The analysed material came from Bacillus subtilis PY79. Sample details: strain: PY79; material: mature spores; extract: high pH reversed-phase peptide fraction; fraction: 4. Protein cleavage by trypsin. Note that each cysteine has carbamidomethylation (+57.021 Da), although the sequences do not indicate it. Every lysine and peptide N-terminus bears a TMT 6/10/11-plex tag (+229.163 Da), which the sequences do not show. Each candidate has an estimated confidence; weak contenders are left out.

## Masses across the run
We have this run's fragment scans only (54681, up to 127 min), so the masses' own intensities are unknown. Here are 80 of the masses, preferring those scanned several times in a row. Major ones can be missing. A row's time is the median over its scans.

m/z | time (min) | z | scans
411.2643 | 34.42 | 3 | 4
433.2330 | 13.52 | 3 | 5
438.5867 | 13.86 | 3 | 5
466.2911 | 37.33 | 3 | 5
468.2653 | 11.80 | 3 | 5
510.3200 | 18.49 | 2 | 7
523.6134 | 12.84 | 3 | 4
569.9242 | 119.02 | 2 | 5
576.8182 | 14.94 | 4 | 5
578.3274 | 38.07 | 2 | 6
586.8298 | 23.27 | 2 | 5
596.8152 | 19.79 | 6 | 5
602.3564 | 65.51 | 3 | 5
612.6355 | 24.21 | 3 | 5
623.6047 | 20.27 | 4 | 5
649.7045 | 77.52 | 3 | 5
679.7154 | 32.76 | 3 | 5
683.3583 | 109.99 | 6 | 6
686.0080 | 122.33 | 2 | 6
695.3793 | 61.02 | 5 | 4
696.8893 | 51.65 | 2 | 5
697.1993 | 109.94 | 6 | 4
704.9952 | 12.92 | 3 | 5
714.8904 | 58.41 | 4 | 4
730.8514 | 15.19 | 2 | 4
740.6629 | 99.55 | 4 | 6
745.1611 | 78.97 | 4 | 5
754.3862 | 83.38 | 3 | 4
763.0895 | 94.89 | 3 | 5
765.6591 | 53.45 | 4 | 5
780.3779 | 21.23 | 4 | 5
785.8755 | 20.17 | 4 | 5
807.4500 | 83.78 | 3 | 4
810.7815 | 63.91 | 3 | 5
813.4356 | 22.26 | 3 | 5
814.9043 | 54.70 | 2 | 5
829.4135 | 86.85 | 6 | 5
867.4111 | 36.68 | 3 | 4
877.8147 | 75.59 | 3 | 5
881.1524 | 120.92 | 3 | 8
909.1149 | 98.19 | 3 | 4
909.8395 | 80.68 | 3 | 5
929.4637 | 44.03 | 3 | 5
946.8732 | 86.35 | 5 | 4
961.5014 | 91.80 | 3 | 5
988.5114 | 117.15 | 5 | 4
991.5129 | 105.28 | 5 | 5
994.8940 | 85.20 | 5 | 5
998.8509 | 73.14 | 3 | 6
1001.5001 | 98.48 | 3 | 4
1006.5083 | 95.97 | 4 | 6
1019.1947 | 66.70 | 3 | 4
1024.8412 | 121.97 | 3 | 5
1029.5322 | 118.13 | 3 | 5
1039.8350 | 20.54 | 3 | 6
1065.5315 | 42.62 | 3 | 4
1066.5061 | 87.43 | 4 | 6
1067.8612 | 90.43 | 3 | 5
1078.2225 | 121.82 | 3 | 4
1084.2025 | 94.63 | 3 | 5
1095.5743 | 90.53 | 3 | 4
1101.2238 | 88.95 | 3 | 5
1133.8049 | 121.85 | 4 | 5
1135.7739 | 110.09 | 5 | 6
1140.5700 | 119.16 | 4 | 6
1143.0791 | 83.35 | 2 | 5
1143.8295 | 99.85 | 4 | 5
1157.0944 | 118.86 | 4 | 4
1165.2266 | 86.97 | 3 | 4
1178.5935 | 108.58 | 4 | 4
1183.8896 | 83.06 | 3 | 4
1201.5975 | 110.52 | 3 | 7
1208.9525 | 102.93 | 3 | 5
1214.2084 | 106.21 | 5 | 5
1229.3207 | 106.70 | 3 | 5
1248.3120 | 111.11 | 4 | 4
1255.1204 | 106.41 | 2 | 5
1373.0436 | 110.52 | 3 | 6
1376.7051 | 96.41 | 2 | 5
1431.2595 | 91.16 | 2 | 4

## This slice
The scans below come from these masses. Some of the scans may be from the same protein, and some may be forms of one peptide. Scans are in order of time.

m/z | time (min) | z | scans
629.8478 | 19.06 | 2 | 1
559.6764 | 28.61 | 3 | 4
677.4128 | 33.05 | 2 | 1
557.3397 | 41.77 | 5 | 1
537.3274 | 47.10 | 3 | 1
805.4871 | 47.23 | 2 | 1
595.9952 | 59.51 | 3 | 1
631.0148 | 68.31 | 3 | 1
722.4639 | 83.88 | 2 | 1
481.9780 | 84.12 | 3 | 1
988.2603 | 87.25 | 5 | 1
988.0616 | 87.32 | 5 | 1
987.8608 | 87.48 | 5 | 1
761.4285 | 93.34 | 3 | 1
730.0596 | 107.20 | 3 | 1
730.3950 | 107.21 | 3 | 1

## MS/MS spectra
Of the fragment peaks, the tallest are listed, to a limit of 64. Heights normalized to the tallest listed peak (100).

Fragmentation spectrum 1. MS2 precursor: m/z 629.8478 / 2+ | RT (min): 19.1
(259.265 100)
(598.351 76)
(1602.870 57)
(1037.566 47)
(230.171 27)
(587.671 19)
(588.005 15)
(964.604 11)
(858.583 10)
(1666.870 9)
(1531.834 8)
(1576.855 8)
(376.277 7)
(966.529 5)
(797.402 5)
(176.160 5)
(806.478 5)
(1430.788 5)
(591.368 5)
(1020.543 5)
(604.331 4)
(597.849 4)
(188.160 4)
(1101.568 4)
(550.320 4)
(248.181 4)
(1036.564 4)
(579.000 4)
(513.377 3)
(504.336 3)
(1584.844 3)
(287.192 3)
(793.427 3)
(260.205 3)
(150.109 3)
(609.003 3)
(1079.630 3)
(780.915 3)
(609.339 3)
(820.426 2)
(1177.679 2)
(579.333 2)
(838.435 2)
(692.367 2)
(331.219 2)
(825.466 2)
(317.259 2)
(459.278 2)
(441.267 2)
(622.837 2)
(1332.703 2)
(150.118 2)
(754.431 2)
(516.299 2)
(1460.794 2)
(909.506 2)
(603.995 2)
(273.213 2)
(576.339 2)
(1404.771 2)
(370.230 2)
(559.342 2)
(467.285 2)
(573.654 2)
Call: GM(ox)AYSQK [90%]
Source protein: Regulatory protein RapF (rapF, P71002)
Peak identities: 230.171 = intact tag, 287.192 = b1, 370.230 = b2-CH4SO, 376.277 = y1, 441.267 = b3-CH4SO, 504.336 = y2, 591.368 = y3, 597.849 = precursor-CH4SO²⁺, 604.331 = b4-CH4SO, 754.431 = y4, 825.466 = y5

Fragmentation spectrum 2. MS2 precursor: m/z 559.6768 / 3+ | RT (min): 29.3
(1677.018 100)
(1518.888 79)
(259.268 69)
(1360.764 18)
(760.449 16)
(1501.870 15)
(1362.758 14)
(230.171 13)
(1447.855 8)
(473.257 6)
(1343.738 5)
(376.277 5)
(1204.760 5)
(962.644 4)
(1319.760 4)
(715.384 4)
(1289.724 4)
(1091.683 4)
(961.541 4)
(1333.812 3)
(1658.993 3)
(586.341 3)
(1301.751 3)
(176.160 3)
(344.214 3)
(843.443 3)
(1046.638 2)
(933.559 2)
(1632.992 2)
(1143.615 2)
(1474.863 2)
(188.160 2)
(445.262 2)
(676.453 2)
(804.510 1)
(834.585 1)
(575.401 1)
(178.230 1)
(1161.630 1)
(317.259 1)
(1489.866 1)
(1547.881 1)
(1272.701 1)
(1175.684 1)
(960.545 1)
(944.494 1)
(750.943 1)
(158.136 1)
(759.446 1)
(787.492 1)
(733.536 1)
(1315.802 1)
Call: NELEQTKK [90%]
Source protein: Uncharacterized protein YteA (yteA, P42408)
Peak identities: 230.171 = intact tag, 344.214 = b1, 376.277 = y1, 445.262 = a2, 473.257 = b2, 586.341 = b3, 715.384 = b4, 733.536 = y2, 834.585 = y3, 843.443 = b5, 944.494 = b6, 962.644 = y4, 1091.683 = y5, 1204.760 = y6, 1301.751 = b7, 1315.802 = y7-H2O, 1333.812 = y7, 1677.018 = precursor

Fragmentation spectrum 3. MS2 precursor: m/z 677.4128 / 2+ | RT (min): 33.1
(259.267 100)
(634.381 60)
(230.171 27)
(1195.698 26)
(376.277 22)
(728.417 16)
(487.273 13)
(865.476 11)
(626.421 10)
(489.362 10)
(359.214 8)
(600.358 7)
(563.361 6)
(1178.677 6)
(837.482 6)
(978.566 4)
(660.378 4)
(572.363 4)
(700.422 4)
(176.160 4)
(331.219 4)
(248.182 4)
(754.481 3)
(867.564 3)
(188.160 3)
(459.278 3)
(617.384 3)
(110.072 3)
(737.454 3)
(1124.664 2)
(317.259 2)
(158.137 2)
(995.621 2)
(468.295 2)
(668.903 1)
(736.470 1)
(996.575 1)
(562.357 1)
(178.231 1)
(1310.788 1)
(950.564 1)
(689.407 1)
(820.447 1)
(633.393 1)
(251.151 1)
Call: EQLQHLK [90%]
Source protein: Uncharacterized protein YteA (yteA, P42408)
Peak identities: 110.072 = imm(H), 230.171 = intact tag, 331.219 = a1, 359.214 = b1, 376.277 = y1, 459.278 = a2, 487.273 = b2, 489.362 = y2, 572.363 = a3, 600.358 = b3, 626.421 = y3, 668.903 = precursor-NH3²⁺, 700.422 = a4, 728.417 = b4, 736.470 = y4-H2O, 737.454 = y4-NH3, 754.481 = y4, 837.482 = a5, 865.476 = b5, 867.564 = y5, 950.564 = a6, 978.566 = b6, 995.621 = y6

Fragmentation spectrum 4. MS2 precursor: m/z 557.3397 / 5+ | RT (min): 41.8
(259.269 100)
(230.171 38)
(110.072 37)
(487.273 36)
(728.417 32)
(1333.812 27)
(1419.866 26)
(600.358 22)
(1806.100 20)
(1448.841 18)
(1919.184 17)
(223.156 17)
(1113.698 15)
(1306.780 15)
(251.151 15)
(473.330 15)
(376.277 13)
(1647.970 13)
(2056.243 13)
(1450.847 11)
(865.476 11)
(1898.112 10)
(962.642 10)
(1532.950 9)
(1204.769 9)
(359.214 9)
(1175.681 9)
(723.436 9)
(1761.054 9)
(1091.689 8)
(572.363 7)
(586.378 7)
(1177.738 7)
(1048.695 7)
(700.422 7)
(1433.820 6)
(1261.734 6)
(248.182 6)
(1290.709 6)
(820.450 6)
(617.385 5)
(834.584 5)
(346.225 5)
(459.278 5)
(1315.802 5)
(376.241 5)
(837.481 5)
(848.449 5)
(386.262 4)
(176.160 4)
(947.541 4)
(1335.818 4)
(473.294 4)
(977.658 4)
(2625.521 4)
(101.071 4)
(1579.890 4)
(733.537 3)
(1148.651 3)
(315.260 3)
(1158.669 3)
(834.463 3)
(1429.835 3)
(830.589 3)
Relative to scan 2, the neutral mass is about 1105.65 Da heavier. Shared peaks include scan 2's y1, y2, y3, y4, y5, y6 and y7.
Call: EQLQHLKNELEQTKK [99%]
Source protein: Uncharacterized protein YteA (yteA, P42408)
Peak identities: 101.071 = imm(Q), 110.072 = imm(H), 230.171 = intact tag, 359.214 = b1, 376.277 = y1, 459.278 = a2, 487.273 = b2, 572.363 = a3, 600.358 = b3, 700.422 = a4, 728.417 = b4, 733.537 = y2, 834.584 = y3, 837.481 = a5, 848.449 = b5-NH3, 865.476 = b5, 962.642 = y4, 1091.689 = y5, 1204.769 = y6, 1315.802 = y7-H2O, 1333.812 = y7, 1335.818 = b7, 1429.835 = y8-H2O

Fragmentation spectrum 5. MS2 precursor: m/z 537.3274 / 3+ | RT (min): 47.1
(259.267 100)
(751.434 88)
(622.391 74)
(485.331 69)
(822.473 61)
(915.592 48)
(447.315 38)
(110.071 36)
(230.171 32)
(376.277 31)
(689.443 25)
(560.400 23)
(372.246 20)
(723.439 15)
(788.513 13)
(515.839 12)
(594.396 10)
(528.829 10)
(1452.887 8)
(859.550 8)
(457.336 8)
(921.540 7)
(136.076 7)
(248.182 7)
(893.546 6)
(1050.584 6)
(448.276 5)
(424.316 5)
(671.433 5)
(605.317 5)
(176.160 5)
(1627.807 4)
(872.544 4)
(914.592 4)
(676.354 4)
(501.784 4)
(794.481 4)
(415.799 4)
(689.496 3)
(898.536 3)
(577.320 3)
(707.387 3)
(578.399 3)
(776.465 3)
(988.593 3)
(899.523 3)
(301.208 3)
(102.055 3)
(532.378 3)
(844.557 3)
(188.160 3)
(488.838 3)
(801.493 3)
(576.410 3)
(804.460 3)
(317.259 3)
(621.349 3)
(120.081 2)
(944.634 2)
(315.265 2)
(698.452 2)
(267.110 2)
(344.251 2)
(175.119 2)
Call: AAIHEAVEIAK [99%]
Source protein: Probable ribosomal RNA small subunit methyltransferase B (rsmB, P94464)
Peak identities: 102.055 = imm(E), 110.071 = imm(H), 230.171 = intact tag, 267.110 = int. HE, 301.208 = b1, 344.251 = a2, 372.246 = b2, 376.277 = y1, 447.315 = y2, 457.336 = a3, 485.331 = b3, 560.400 = y3, 594.396 = a4, 622.391 = b4, 671.433 = y4-H2O, 689.443 = y4, 723.439 = a5, 751.434 = b5, 788.513 = y5, 794.481 = a6, 804.460 = b6-H2O, 822.473 = b6, 859.550 = y6, 893.546 = a7, 921.540 = b7, 988.593 = y7, 1050.584 = b8

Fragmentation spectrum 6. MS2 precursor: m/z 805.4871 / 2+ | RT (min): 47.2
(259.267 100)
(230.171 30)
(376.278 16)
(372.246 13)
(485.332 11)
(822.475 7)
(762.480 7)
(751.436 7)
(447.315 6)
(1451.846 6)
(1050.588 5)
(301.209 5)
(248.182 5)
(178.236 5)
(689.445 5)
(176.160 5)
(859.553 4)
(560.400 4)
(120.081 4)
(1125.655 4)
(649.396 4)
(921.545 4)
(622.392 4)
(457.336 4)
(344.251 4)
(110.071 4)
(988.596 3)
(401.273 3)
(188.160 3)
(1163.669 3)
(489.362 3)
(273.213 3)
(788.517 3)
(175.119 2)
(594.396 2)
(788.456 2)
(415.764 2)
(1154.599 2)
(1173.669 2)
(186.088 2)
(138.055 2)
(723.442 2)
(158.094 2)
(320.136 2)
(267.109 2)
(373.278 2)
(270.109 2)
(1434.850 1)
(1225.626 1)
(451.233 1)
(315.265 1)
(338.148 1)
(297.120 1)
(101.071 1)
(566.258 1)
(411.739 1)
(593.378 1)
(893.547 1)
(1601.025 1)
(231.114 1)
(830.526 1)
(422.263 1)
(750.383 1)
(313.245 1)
Same neutral mass as scan 5, in a different charge state and at about the same time. Recurring here: that scan's b8, y1, y2, y3, y4, y5, y6 and y7.
Call: AAIHEAVEIAK [99%]
Source protein: Probable ribosomal RNA small subunit methyltransferase B (rsmB, P94464)
Peak identities: 110.071 = imm(H), 230.171 = intact tag, 273.213 = a1, 301.209 = b1, 320.136 = int. HEA-H2O, 338.148 = int. HEA, 344.251 = a2, 372.246 = b2, 376.278 = y1, 411.739 = b6²⁺, 447.315 = y2, 451.233 = int. AIHE, 457.336 = a3, 485.332 = b3, 560.400 = y3, 594.396 = a4, 622.392 = b4, 689.445 = y4, 723.442 = a5, 751.436 = b5, 788.517 = y5, 822.475 = b6, 859.553 = y6, 893.547 = a7, 921.545 = b7, 988.596 = y7, 1050.588 = b8, 1125.655 = y8, 1163.669 = b9

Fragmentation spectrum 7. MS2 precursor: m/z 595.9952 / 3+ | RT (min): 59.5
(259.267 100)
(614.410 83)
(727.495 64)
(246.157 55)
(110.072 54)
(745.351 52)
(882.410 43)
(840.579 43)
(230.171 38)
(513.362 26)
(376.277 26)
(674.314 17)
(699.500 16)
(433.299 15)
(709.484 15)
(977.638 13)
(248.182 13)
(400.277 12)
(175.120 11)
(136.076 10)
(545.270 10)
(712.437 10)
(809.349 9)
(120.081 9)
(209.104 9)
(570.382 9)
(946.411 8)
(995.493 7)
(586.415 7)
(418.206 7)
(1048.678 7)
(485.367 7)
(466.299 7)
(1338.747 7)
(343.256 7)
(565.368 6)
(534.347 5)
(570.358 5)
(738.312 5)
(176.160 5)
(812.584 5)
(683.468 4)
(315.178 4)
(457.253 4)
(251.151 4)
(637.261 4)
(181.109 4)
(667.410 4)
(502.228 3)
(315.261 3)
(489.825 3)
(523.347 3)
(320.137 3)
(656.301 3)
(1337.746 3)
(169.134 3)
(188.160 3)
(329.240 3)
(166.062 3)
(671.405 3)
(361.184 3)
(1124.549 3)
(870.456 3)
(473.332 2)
Call: LGLTIIHAETM(ox)DAR [99%]
Source protein: Probable ribosomal RNA small subunit methyltransferase B (rsmB, P94464)
Peak identities: 110.072 = imm(H), 175.120 = y1, 181.109 = int. HA-CO, 209.104 = int. HA, 230.171 = intact tag, 246.157 = y2, 251.151 = int. IH, 315.261 = a1, 343.256 = b1, 361.184 = y3, 400.277 = b2, 485.367 = a3, 513.362 = b3, 545.270 = y5-CH4SO, 586.415 = a4, 614.410 = b4, 674.314 = y6-CH4SO, 699.500 = a5, 709.484 = b5-H2O, 727.495 = b5, 738.312 = y6, 745.351 = y7-CH4SO, 809.349 = y7, 812.584 = a6, 840.579 = b6, 882.410 = y8-CH4SO, 946.411 = y8, 977.638 = b7, 995.493 = y9-CH4SO, 1048.678 = b8

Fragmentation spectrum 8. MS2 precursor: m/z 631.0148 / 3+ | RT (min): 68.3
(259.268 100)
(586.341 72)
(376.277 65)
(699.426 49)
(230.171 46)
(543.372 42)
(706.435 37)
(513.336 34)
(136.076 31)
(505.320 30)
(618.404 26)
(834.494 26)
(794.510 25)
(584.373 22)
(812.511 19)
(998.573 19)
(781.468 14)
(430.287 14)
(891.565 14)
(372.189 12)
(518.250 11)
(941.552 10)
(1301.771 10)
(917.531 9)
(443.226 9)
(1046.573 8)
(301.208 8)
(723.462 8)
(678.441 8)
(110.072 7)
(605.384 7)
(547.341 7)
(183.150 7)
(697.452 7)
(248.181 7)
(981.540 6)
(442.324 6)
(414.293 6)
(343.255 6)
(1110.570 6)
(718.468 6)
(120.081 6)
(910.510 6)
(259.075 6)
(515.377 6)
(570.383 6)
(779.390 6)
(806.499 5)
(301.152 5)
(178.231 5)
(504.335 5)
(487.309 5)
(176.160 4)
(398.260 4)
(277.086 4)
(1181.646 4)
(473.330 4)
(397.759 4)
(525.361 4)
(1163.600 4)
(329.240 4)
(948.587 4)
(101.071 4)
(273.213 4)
Call: LSLYQM(ox)EYLEK [99%]
Source protein: Probable ribosomal RNA small subunit methyltransferase B (rsmB, P94464)
Peak identities: 101.071 = imm(Q), 136.076 = imm(Y), 230.171 = intact tag, 343.255 = b1, 376.277 = y1, 430.287 = b2, 487.309 = y2-H2O, 505.320 = y2, 515.377 = a3, 525.361 = b3-H2O, 543.372 = b3, 618.404 = y3, 678.441 = a4, 706.435 = b4, 781.468 = y4, 806.499 = a5, 834.494 = b5, 910.510 = y5, 917.531 = b6-CH4SO, 1046.573 = b7-CH4SO, 1110.570 = b7

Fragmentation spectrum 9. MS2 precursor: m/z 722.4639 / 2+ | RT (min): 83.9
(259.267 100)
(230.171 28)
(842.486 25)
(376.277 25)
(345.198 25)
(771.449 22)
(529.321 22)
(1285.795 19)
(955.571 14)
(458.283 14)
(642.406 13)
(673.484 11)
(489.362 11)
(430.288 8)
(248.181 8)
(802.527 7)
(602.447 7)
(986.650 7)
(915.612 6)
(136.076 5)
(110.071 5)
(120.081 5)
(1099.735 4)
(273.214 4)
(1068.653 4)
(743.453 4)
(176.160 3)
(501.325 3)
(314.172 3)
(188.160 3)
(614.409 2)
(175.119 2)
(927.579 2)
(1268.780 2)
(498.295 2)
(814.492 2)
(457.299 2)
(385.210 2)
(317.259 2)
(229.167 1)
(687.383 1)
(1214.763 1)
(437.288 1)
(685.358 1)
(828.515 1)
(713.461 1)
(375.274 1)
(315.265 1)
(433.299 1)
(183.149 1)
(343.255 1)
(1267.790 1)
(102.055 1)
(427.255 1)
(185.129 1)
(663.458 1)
Call: DIALEALIK [99%]
Source protein: Probable ribosomal RNA small subunit methyltransferase B (rsmB, P94464)
Peak identities: 102.055 = imm(E), 185.129 = int. IA, 230.171 = intact tag, 314.172 = int. ALE, 345.198 = b1, 376.277 = y1, 385.210 = int. ALEA, 427.255 = int. IALE, 430.288 = a2, 458.283 = b2, 489.362 = y2, 501.325 = a3, 529.321 = b3, 602.447 = y3, 614.409 = a4, 642.406 = b4, 673.484 = y4, 713.461 = precursor-H2O²⁺, 743.453 = a5, 771.449 = b5, 802.527 = y5, 814.492 = a6, 842.486 = b6, 915.612 = y6, 927.579 = a7, 955.571 = b7, 986.650 = y7, 1068.653 = b8, 1099.735 = y8

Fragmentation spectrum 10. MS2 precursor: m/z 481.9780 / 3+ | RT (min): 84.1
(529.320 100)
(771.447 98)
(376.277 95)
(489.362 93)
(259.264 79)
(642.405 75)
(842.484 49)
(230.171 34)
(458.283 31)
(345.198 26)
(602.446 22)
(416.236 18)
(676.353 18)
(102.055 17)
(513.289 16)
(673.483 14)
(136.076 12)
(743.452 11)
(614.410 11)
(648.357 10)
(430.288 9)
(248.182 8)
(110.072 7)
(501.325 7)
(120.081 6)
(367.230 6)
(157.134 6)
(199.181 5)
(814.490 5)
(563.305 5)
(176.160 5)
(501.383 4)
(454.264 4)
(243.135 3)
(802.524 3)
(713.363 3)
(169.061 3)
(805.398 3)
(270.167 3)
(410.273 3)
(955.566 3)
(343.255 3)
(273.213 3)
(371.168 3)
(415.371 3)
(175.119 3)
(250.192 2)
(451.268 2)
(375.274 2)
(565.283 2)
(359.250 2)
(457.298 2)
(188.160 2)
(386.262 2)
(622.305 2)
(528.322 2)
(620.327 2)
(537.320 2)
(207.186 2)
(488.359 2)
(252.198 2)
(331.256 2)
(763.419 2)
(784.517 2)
Same neutral mass as scan 9, at another charge and at about the same time. The peaks in common include that scan's b5, b6, b7, y1, y2, y3, y4 and y5.
Call: DIALEALIK [99%]
Source protein: Probable ribosomal RNA small subunit methyltransferase B (rsmB, P94464)
Peak identities: 102.055 = imm(E), 230.171 = intact tag, 243.135 = int. LE, 345.198 = b1, 359.250 = y1-NH3, 376.277 = y1, 430.288 = a2, 458.283 = b2, 489.362 = y2, 501.325 = a3, 529.320 = b3, 602.446 = y3, 614.410 = a4, 642.405 = b4, 673.483 = y4, 743.452 = a5, 771.447 = b5, 784.517 = y5-H2O, 802.524 = y5, 814.490 = a6, 842.484 = b6, 955.566 = b7

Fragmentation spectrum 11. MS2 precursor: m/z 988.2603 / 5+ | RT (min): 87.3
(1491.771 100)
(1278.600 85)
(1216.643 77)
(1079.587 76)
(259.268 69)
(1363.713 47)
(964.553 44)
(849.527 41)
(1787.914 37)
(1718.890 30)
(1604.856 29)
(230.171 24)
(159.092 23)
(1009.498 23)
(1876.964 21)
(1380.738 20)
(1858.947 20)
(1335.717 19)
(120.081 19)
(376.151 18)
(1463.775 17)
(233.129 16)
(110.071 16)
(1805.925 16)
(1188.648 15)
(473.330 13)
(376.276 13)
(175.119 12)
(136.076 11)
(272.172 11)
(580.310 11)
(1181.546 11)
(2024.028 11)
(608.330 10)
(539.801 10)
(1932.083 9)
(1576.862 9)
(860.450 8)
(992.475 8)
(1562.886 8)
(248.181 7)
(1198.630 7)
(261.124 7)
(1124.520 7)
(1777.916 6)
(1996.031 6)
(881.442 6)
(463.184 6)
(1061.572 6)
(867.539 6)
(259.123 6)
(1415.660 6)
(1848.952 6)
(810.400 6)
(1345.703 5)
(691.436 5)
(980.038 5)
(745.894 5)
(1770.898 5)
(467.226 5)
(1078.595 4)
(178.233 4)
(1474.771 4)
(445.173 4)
Call: FKDN(deam)DHFQLNSAFPYDSWGELSAYDNHPGDQATELYER isolated at M+1 [55%] / FKDN(deam)DHFQLNSAFPYDSWGELSAYDN(deam)HPGDQATELYER [30%]
The 1 Da shift has two readings: isotope or deamidation.
Source protein: Uncharacterized protein YteA (yteA, P42408)
Peak identities, assuming the first: 110.071 = imm(H), 120.081 = imm(F), 136.076 = imm(Y), 159.092 = imm(W), 175.119 = y1, 230.171 = intact tag, 233.129 = int. PY-CO, 261.124 = int. PY, 376.151 = int. PYD, 463.184 = int. PYDS, 467.226 = y3, 580.310 = y4, 810.400 = y6, 849.527 = b3, 881.442 = y7, 964.553 = b4, 992.475 = y8-NH3, 1009.498 = y8, 1061.572 = b5-H2O, 1079.587 = b5, 1124.520 = y9, 1181.546 = y10, 1188.648 = a6, 1198.630 = b6-H2O, 1216.643 = b6, 1278.600 = y11, 1335.717 = a7, 1345.703 = b7-H2O, 1363.713 = b7, 1415.660 = y12, 1463.775 = a8, 1491.771 = b8, 1576.862 = a9, 1604.856 = b9, 1718.890 = b10, 1787.914 = b11-H2O, 1805.925 = b11, 1858.947 = b12-H2O, 1876.964 = b12, 1996.031 = a13, 2024.028 = b13

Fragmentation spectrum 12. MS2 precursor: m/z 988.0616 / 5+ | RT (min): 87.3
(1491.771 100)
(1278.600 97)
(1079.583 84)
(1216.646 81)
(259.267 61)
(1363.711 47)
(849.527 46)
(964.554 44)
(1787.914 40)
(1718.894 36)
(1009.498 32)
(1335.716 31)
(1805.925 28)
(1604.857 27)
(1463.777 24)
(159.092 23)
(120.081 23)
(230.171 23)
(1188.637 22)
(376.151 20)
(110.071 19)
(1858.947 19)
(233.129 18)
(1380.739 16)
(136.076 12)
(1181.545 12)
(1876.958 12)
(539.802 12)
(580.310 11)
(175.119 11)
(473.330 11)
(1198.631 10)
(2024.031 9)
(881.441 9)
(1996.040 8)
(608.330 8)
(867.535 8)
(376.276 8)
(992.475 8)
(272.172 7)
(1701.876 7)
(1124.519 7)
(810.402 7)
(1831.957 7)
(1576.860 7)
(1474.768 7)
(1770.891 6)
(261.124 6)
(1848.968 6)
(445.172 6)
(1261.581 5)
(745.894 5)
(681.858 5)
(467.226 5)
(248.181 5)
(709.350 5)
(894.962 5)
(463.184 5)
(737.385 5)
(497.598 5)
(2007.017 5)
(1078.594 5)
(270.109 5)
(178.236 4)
Call: FKDN(deam)DHFQLNSAFPYDSWGELSAYDNHPGDQATELYER [98%]
Source protein: Uncharacterized protein YteA (yteA, P42408)
Peak identities: 110.071 = imm(H), 120.081 = imm(F), 136.076 = imm(Y), 159.092 = imm(W), 175.119 = y1, 230.171 = intact tag, 233.129 = int. PY-CO, 261.124 = int. PY, 270.109 = int. PGD, 376.151 = int. PYD, 463.184 = int. PYDS, 467.226 = y3, 580.310 = y4, 709.350 = y5, 737.385 = b8-H2O²⁺, 810.402 = y6, 849.527 = b3, 881.441 = y7, 894.962 = b11-NH3²⁺, 964.554 = b4, 992.475 = y8-NH3, 1009.498 = y8, 1079.583 = b5, 1124.519 = y9, 1181.545 = y10, 1198.631 = b6-H2O, 1216.646 = b6, 1261.581 = y11-NH3, 1278.600 = y11, 1335.716 = a7, 1363.711 = b7, 1463.777 = a8, 1491.771 = b8, 1576.860 = a9, 1604.857 = b9, 1701.876 = b10-NH3, 1718.894 = b10, 1787.914 = b11-H2O, 1805.925 = b11, 1848.968 = a12, 1858.947 = b12-H2O, 1876.958 = b12, 1996.040 = a13, 2007.017 = b13-NH3, 2024.031 = b13

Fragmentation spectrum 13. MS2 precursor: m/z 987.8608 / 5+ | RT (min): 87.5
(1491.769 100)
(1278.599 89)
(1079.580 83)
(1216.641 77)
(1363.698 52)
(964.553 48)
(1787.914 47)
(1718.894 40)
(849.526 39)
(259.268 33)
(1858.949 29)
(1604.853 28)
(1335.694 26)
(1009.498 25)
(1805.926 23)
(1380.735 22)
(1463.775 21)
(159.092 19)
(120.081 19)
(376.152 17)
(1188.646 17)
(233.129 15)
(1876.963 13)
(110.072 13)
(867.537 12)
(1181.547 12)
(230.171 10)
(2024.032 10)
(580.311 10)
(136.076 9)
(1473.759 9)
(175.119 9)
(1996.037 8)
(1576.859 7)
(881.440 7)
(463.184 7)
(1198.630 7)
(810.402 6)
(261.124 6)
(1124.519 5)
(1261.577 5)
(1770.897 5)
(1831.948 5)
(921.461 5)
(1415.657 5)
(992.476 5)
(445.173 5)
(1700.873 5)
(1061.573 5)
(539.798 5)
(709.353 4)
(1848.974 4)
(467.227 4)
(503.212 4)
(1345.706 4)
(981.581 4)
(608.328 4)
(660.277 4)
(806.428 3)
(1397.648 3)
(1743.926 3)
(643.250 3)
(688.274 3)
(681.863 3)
Compared with scan 12, the neutral mass is about 1.00 Da lighter. Recurring here: scan 12's y4, y5, y6, y7, y8, y9, y10 and y11.
Call: FKDNDHFQLNSAFPYDSWGELSAYDNHPGDQATELYER [90%]
Source protein: Uncharacterized protein YteA (yteA, P42408)
Peak identities: 110.072 = imm(H), 120.081 = imm(F), 136.076 = imm(Y), 159.092 = imm(W), 175.119 = y1, 230.171 = intact tag, 376.152 = int. PYD, 463.184 = int. PYDS, 467.227 = y3, 539.798 = b5²⁺, 580.311 = y4, 608.328 = b6²⁺, 681.863 = b7²⁺, 709.353 = y5, 810.402 = y6, 849.526 = b3, 881.440 = y7, 992.476 = y8-NH3, 1009.498 = y8, 1061.573 = b5-NH3, 1124.519 = y9, 1181.547 = y10, 1198.630 = b6-NH3, 1261.577 = y11-NH3, 1278.599 = y11, 1345.706 = b7-NH3, 1397.648 = y12-H2O, 1415.657 = y12, 1473.759 = b8-NH3, 1700.873 = b10-NH3, 1787.914 = b11-NH3, 1858.949 = b12-NH3

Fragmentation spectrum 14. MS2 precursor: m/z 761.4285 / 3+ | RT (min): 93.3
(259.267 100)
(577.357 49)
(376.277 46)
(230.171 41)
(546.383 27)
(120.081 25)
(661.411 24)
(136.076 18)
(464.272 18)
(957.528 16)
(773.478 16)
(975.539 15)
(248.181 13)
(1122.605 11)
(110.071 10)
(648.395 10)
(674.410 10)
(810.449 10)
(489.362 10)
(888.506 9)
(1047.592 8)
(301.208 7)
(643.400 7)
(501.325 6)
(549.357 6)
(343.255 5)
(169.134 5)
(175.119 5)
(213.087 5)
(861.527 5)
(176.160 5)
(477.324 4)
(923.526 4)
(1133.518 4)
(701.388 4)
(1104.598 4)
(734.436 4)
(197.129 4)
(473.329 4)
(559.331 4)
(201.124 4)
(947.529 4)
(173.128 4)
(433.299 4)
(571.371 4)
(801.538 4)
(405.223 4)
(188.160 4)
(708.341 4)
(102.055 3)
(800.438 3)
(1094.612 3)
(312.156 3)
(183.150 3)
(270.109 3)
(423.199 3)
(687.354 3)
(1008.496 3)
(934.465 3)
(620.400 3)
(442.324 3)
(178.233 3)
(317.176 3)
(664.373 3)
Call: AYLPVN(deam)SFLGETVDGIK [99%]
Source protein: Ribosomal protein L11 methyltransferase (prmA, P54460)
Peak identities: 102.055 = imm(E), 120.081 = imm(F), 136.076 = imm(Y), 169.134 = int. PV-CO, 173.128 = int. TV-CO, 197.129 = int. PV, 201.124 = int. TV, 230.171 = intact tag, 301.208 = b1, 312.156 = int. PVN(deam), 376.277 = y1, 464.272 = b2, 489.362 = y2, 546.383 = y3, 549.357 = a3, 577.357 = b3, 643.400 = y4-H2O, 661.411 = y4, 674.410 = b4, 773.478 = b5, 861.527 = y6, 888.506 = b6, 957.528 = b7-H2O, 975.539 = b7, 1047.592 = y8, 1094.612 = a8, 1104.598 = b8-H2O, 1122.605 = b8

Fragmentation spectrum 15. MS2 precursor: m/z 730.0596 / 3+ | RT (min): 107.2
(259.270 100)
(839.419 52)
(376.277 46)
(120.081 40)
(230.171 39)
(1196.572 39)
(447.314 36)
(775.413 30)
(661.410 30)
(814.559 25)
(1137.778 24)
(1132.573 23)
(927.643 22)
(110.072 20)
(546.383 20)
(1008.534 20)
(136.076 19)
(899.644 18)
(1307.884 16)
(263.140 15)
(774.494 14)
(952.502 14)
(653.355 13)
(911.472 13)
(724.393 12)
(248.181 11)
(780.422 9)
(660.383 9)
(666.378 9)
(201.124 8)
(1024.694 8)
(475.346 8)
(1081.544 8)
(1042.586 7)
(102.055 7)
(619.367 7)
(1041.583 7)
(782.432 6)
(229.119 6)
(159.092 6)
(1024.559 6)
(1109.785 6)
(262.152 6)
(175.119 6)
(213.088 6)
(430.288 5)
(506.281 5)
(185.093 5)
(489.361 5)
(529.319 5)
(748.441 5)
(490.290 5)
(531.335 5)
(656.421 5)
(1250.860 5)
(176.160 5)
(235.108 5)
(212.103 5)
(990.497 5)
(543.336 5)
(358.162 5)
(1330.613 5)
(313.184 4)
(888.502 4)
Call: M(ox)LYADLEDFAIDVAK [99%]
Source protein: Regulatory protein RapF (rapF, P71002)
Peak identities: 102.055 = imm(E), 120.081 = imm(F), 136.076 = imm(Y), 230.171 = intact tag, 358.162 = int. DLE, 376.277 = y1, 430.288 = y2-NH3, 447.314 = y2, 490.290 = b2, 546.383 = y3, 653.355 = b3, 661.410 = y4, 666.378 = y10-H2O²⁺, 724.393 = b4, 774.494 = y5, 839.419 = b5, 888.502 = b6-CH4SO, 952.502 = b6, 1081.544 = b7, 1132.573 = b8-CH4SO, 1196.572 = b8

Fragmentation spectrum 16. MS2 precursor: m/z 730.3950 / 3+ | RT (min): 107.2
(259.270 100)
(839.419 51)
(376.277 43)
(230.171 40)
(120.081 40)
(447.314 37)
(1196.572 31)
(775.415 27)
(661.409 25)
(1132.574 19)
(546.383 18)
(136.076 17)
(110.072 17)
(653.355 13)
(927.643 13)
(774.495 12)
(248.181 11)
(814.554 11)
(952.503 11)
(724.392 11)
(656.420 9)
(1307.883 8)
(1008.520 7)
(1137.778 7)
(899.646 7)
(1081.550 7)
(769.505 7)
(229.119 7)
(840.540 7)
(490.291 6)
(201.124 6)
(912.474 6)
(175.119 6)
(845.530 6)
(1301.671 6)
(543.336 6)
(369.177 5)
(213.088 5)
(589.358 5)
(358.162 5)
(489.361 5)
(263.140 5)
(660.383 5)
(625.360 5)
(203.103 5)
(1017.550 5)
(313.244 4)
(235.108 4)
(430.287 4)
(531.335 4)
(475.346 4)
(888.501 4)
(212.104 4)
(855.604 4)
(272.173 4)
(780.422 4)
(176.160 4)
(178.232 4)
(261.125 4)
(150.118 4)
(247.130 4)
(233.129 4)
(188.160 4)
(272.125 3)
Call: M(ox)LYADLEDFAIDVAK isolated at M+1 [99%]
Source protein: Regulatory protein RapF (rapF, P71002)
Peak identities: 120.081 = imm(F), 136.076 = imm(Y), 201.124 = int. DL-CO, 229.119 = int. DL, 230.171 = intact tag, 235.108 = int. YA, 358.162 = int. DLE, 376.277 = y1, 430.287 = y2-NH3, 447.314 = y2, 490.291 = b2, 546.383 = y3, 589.358 = b3-CH4SO, 625.360 = a3, 653.355 = b3, 661.409 = y4, 724.392 = b4, 774.495 = y5, 839.419 = b5, 845.530 = y6, 888.501 = b6-CH4SO, 952.503 = b6, 1017.550 = b7-CH4SO, 1081.550 = b7, 1132.574 = b8-CH4SO, 1196.572 = b8

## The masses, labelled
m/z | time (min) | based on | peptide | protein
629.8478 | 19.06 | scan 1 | GM(ox)AYSQK | rapF
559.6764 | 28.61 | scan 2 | NELEQTKK | yteA
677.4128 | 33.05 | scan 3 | EQLQHLK | yteA
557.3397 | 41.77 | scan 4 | EQLQHLKNELEQTKK | yteA
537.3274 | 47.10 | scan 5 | AAIHEAVEIAK | rsmB
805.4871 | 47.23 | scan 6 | AAIHEAVEIAK | rsmB
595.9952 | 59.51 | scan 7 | LGLTIIHAETM(ox)DAR | rsmB
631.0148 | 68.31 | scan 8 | LSLYQM(ox)EYLEK | rsmB
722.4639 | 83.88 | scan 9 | DIALEALIK | rsmB
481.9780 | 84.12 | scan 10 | DIALEALIK | rsmB
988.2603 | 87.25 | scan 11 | FKDN(deam)DHFQLNSAFPYDSWGELSAYDNHPGDQATELYER isolated at M+1 (uncertain) | yteA
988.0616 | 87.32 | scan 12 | FKDN(deam)DHFQLNSAFPYDSWGELSAYDNHPGDQATELYER | yteA
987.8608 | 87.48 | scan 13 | FKDNDHFQLNSAFPYDSWGELSAYDNHPGDQATELYER | yteA
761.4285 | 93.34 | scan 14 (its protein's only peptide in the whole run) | AYLPVN(deam)SFLGETVDGIK | prmA (rests on one peptide)
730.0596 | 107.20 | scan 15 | M(ox)LYADLEDFAIDVAK | rapF
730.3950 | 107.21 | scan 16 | M(ox)LYADLEDFAIDVAK isolated at M+1 | rapF

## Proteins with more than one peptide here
- Scans 1, 15 and 16: 2 peptides of Regulatory protein RapF (rapF, P71002). These scans cover residues 288-294 and 331-345 of its 381 residues.
- Scans 2, 3, 4, 11, 12 and 13: 4 peptides of Uncharacterized protein YteA (yteA, P42408). These scans cover residues 5-19 and 25-62 of its 239 residues.
- Scans 5, 6, 7, 8, 9 and 10: 4 peptides of Probable ribosomal RNA small subunit methyltransferase B (rsmB, P94464). These scans cover residues 8-16, 83-93, 98-108 and 299-312 of its 447 residues.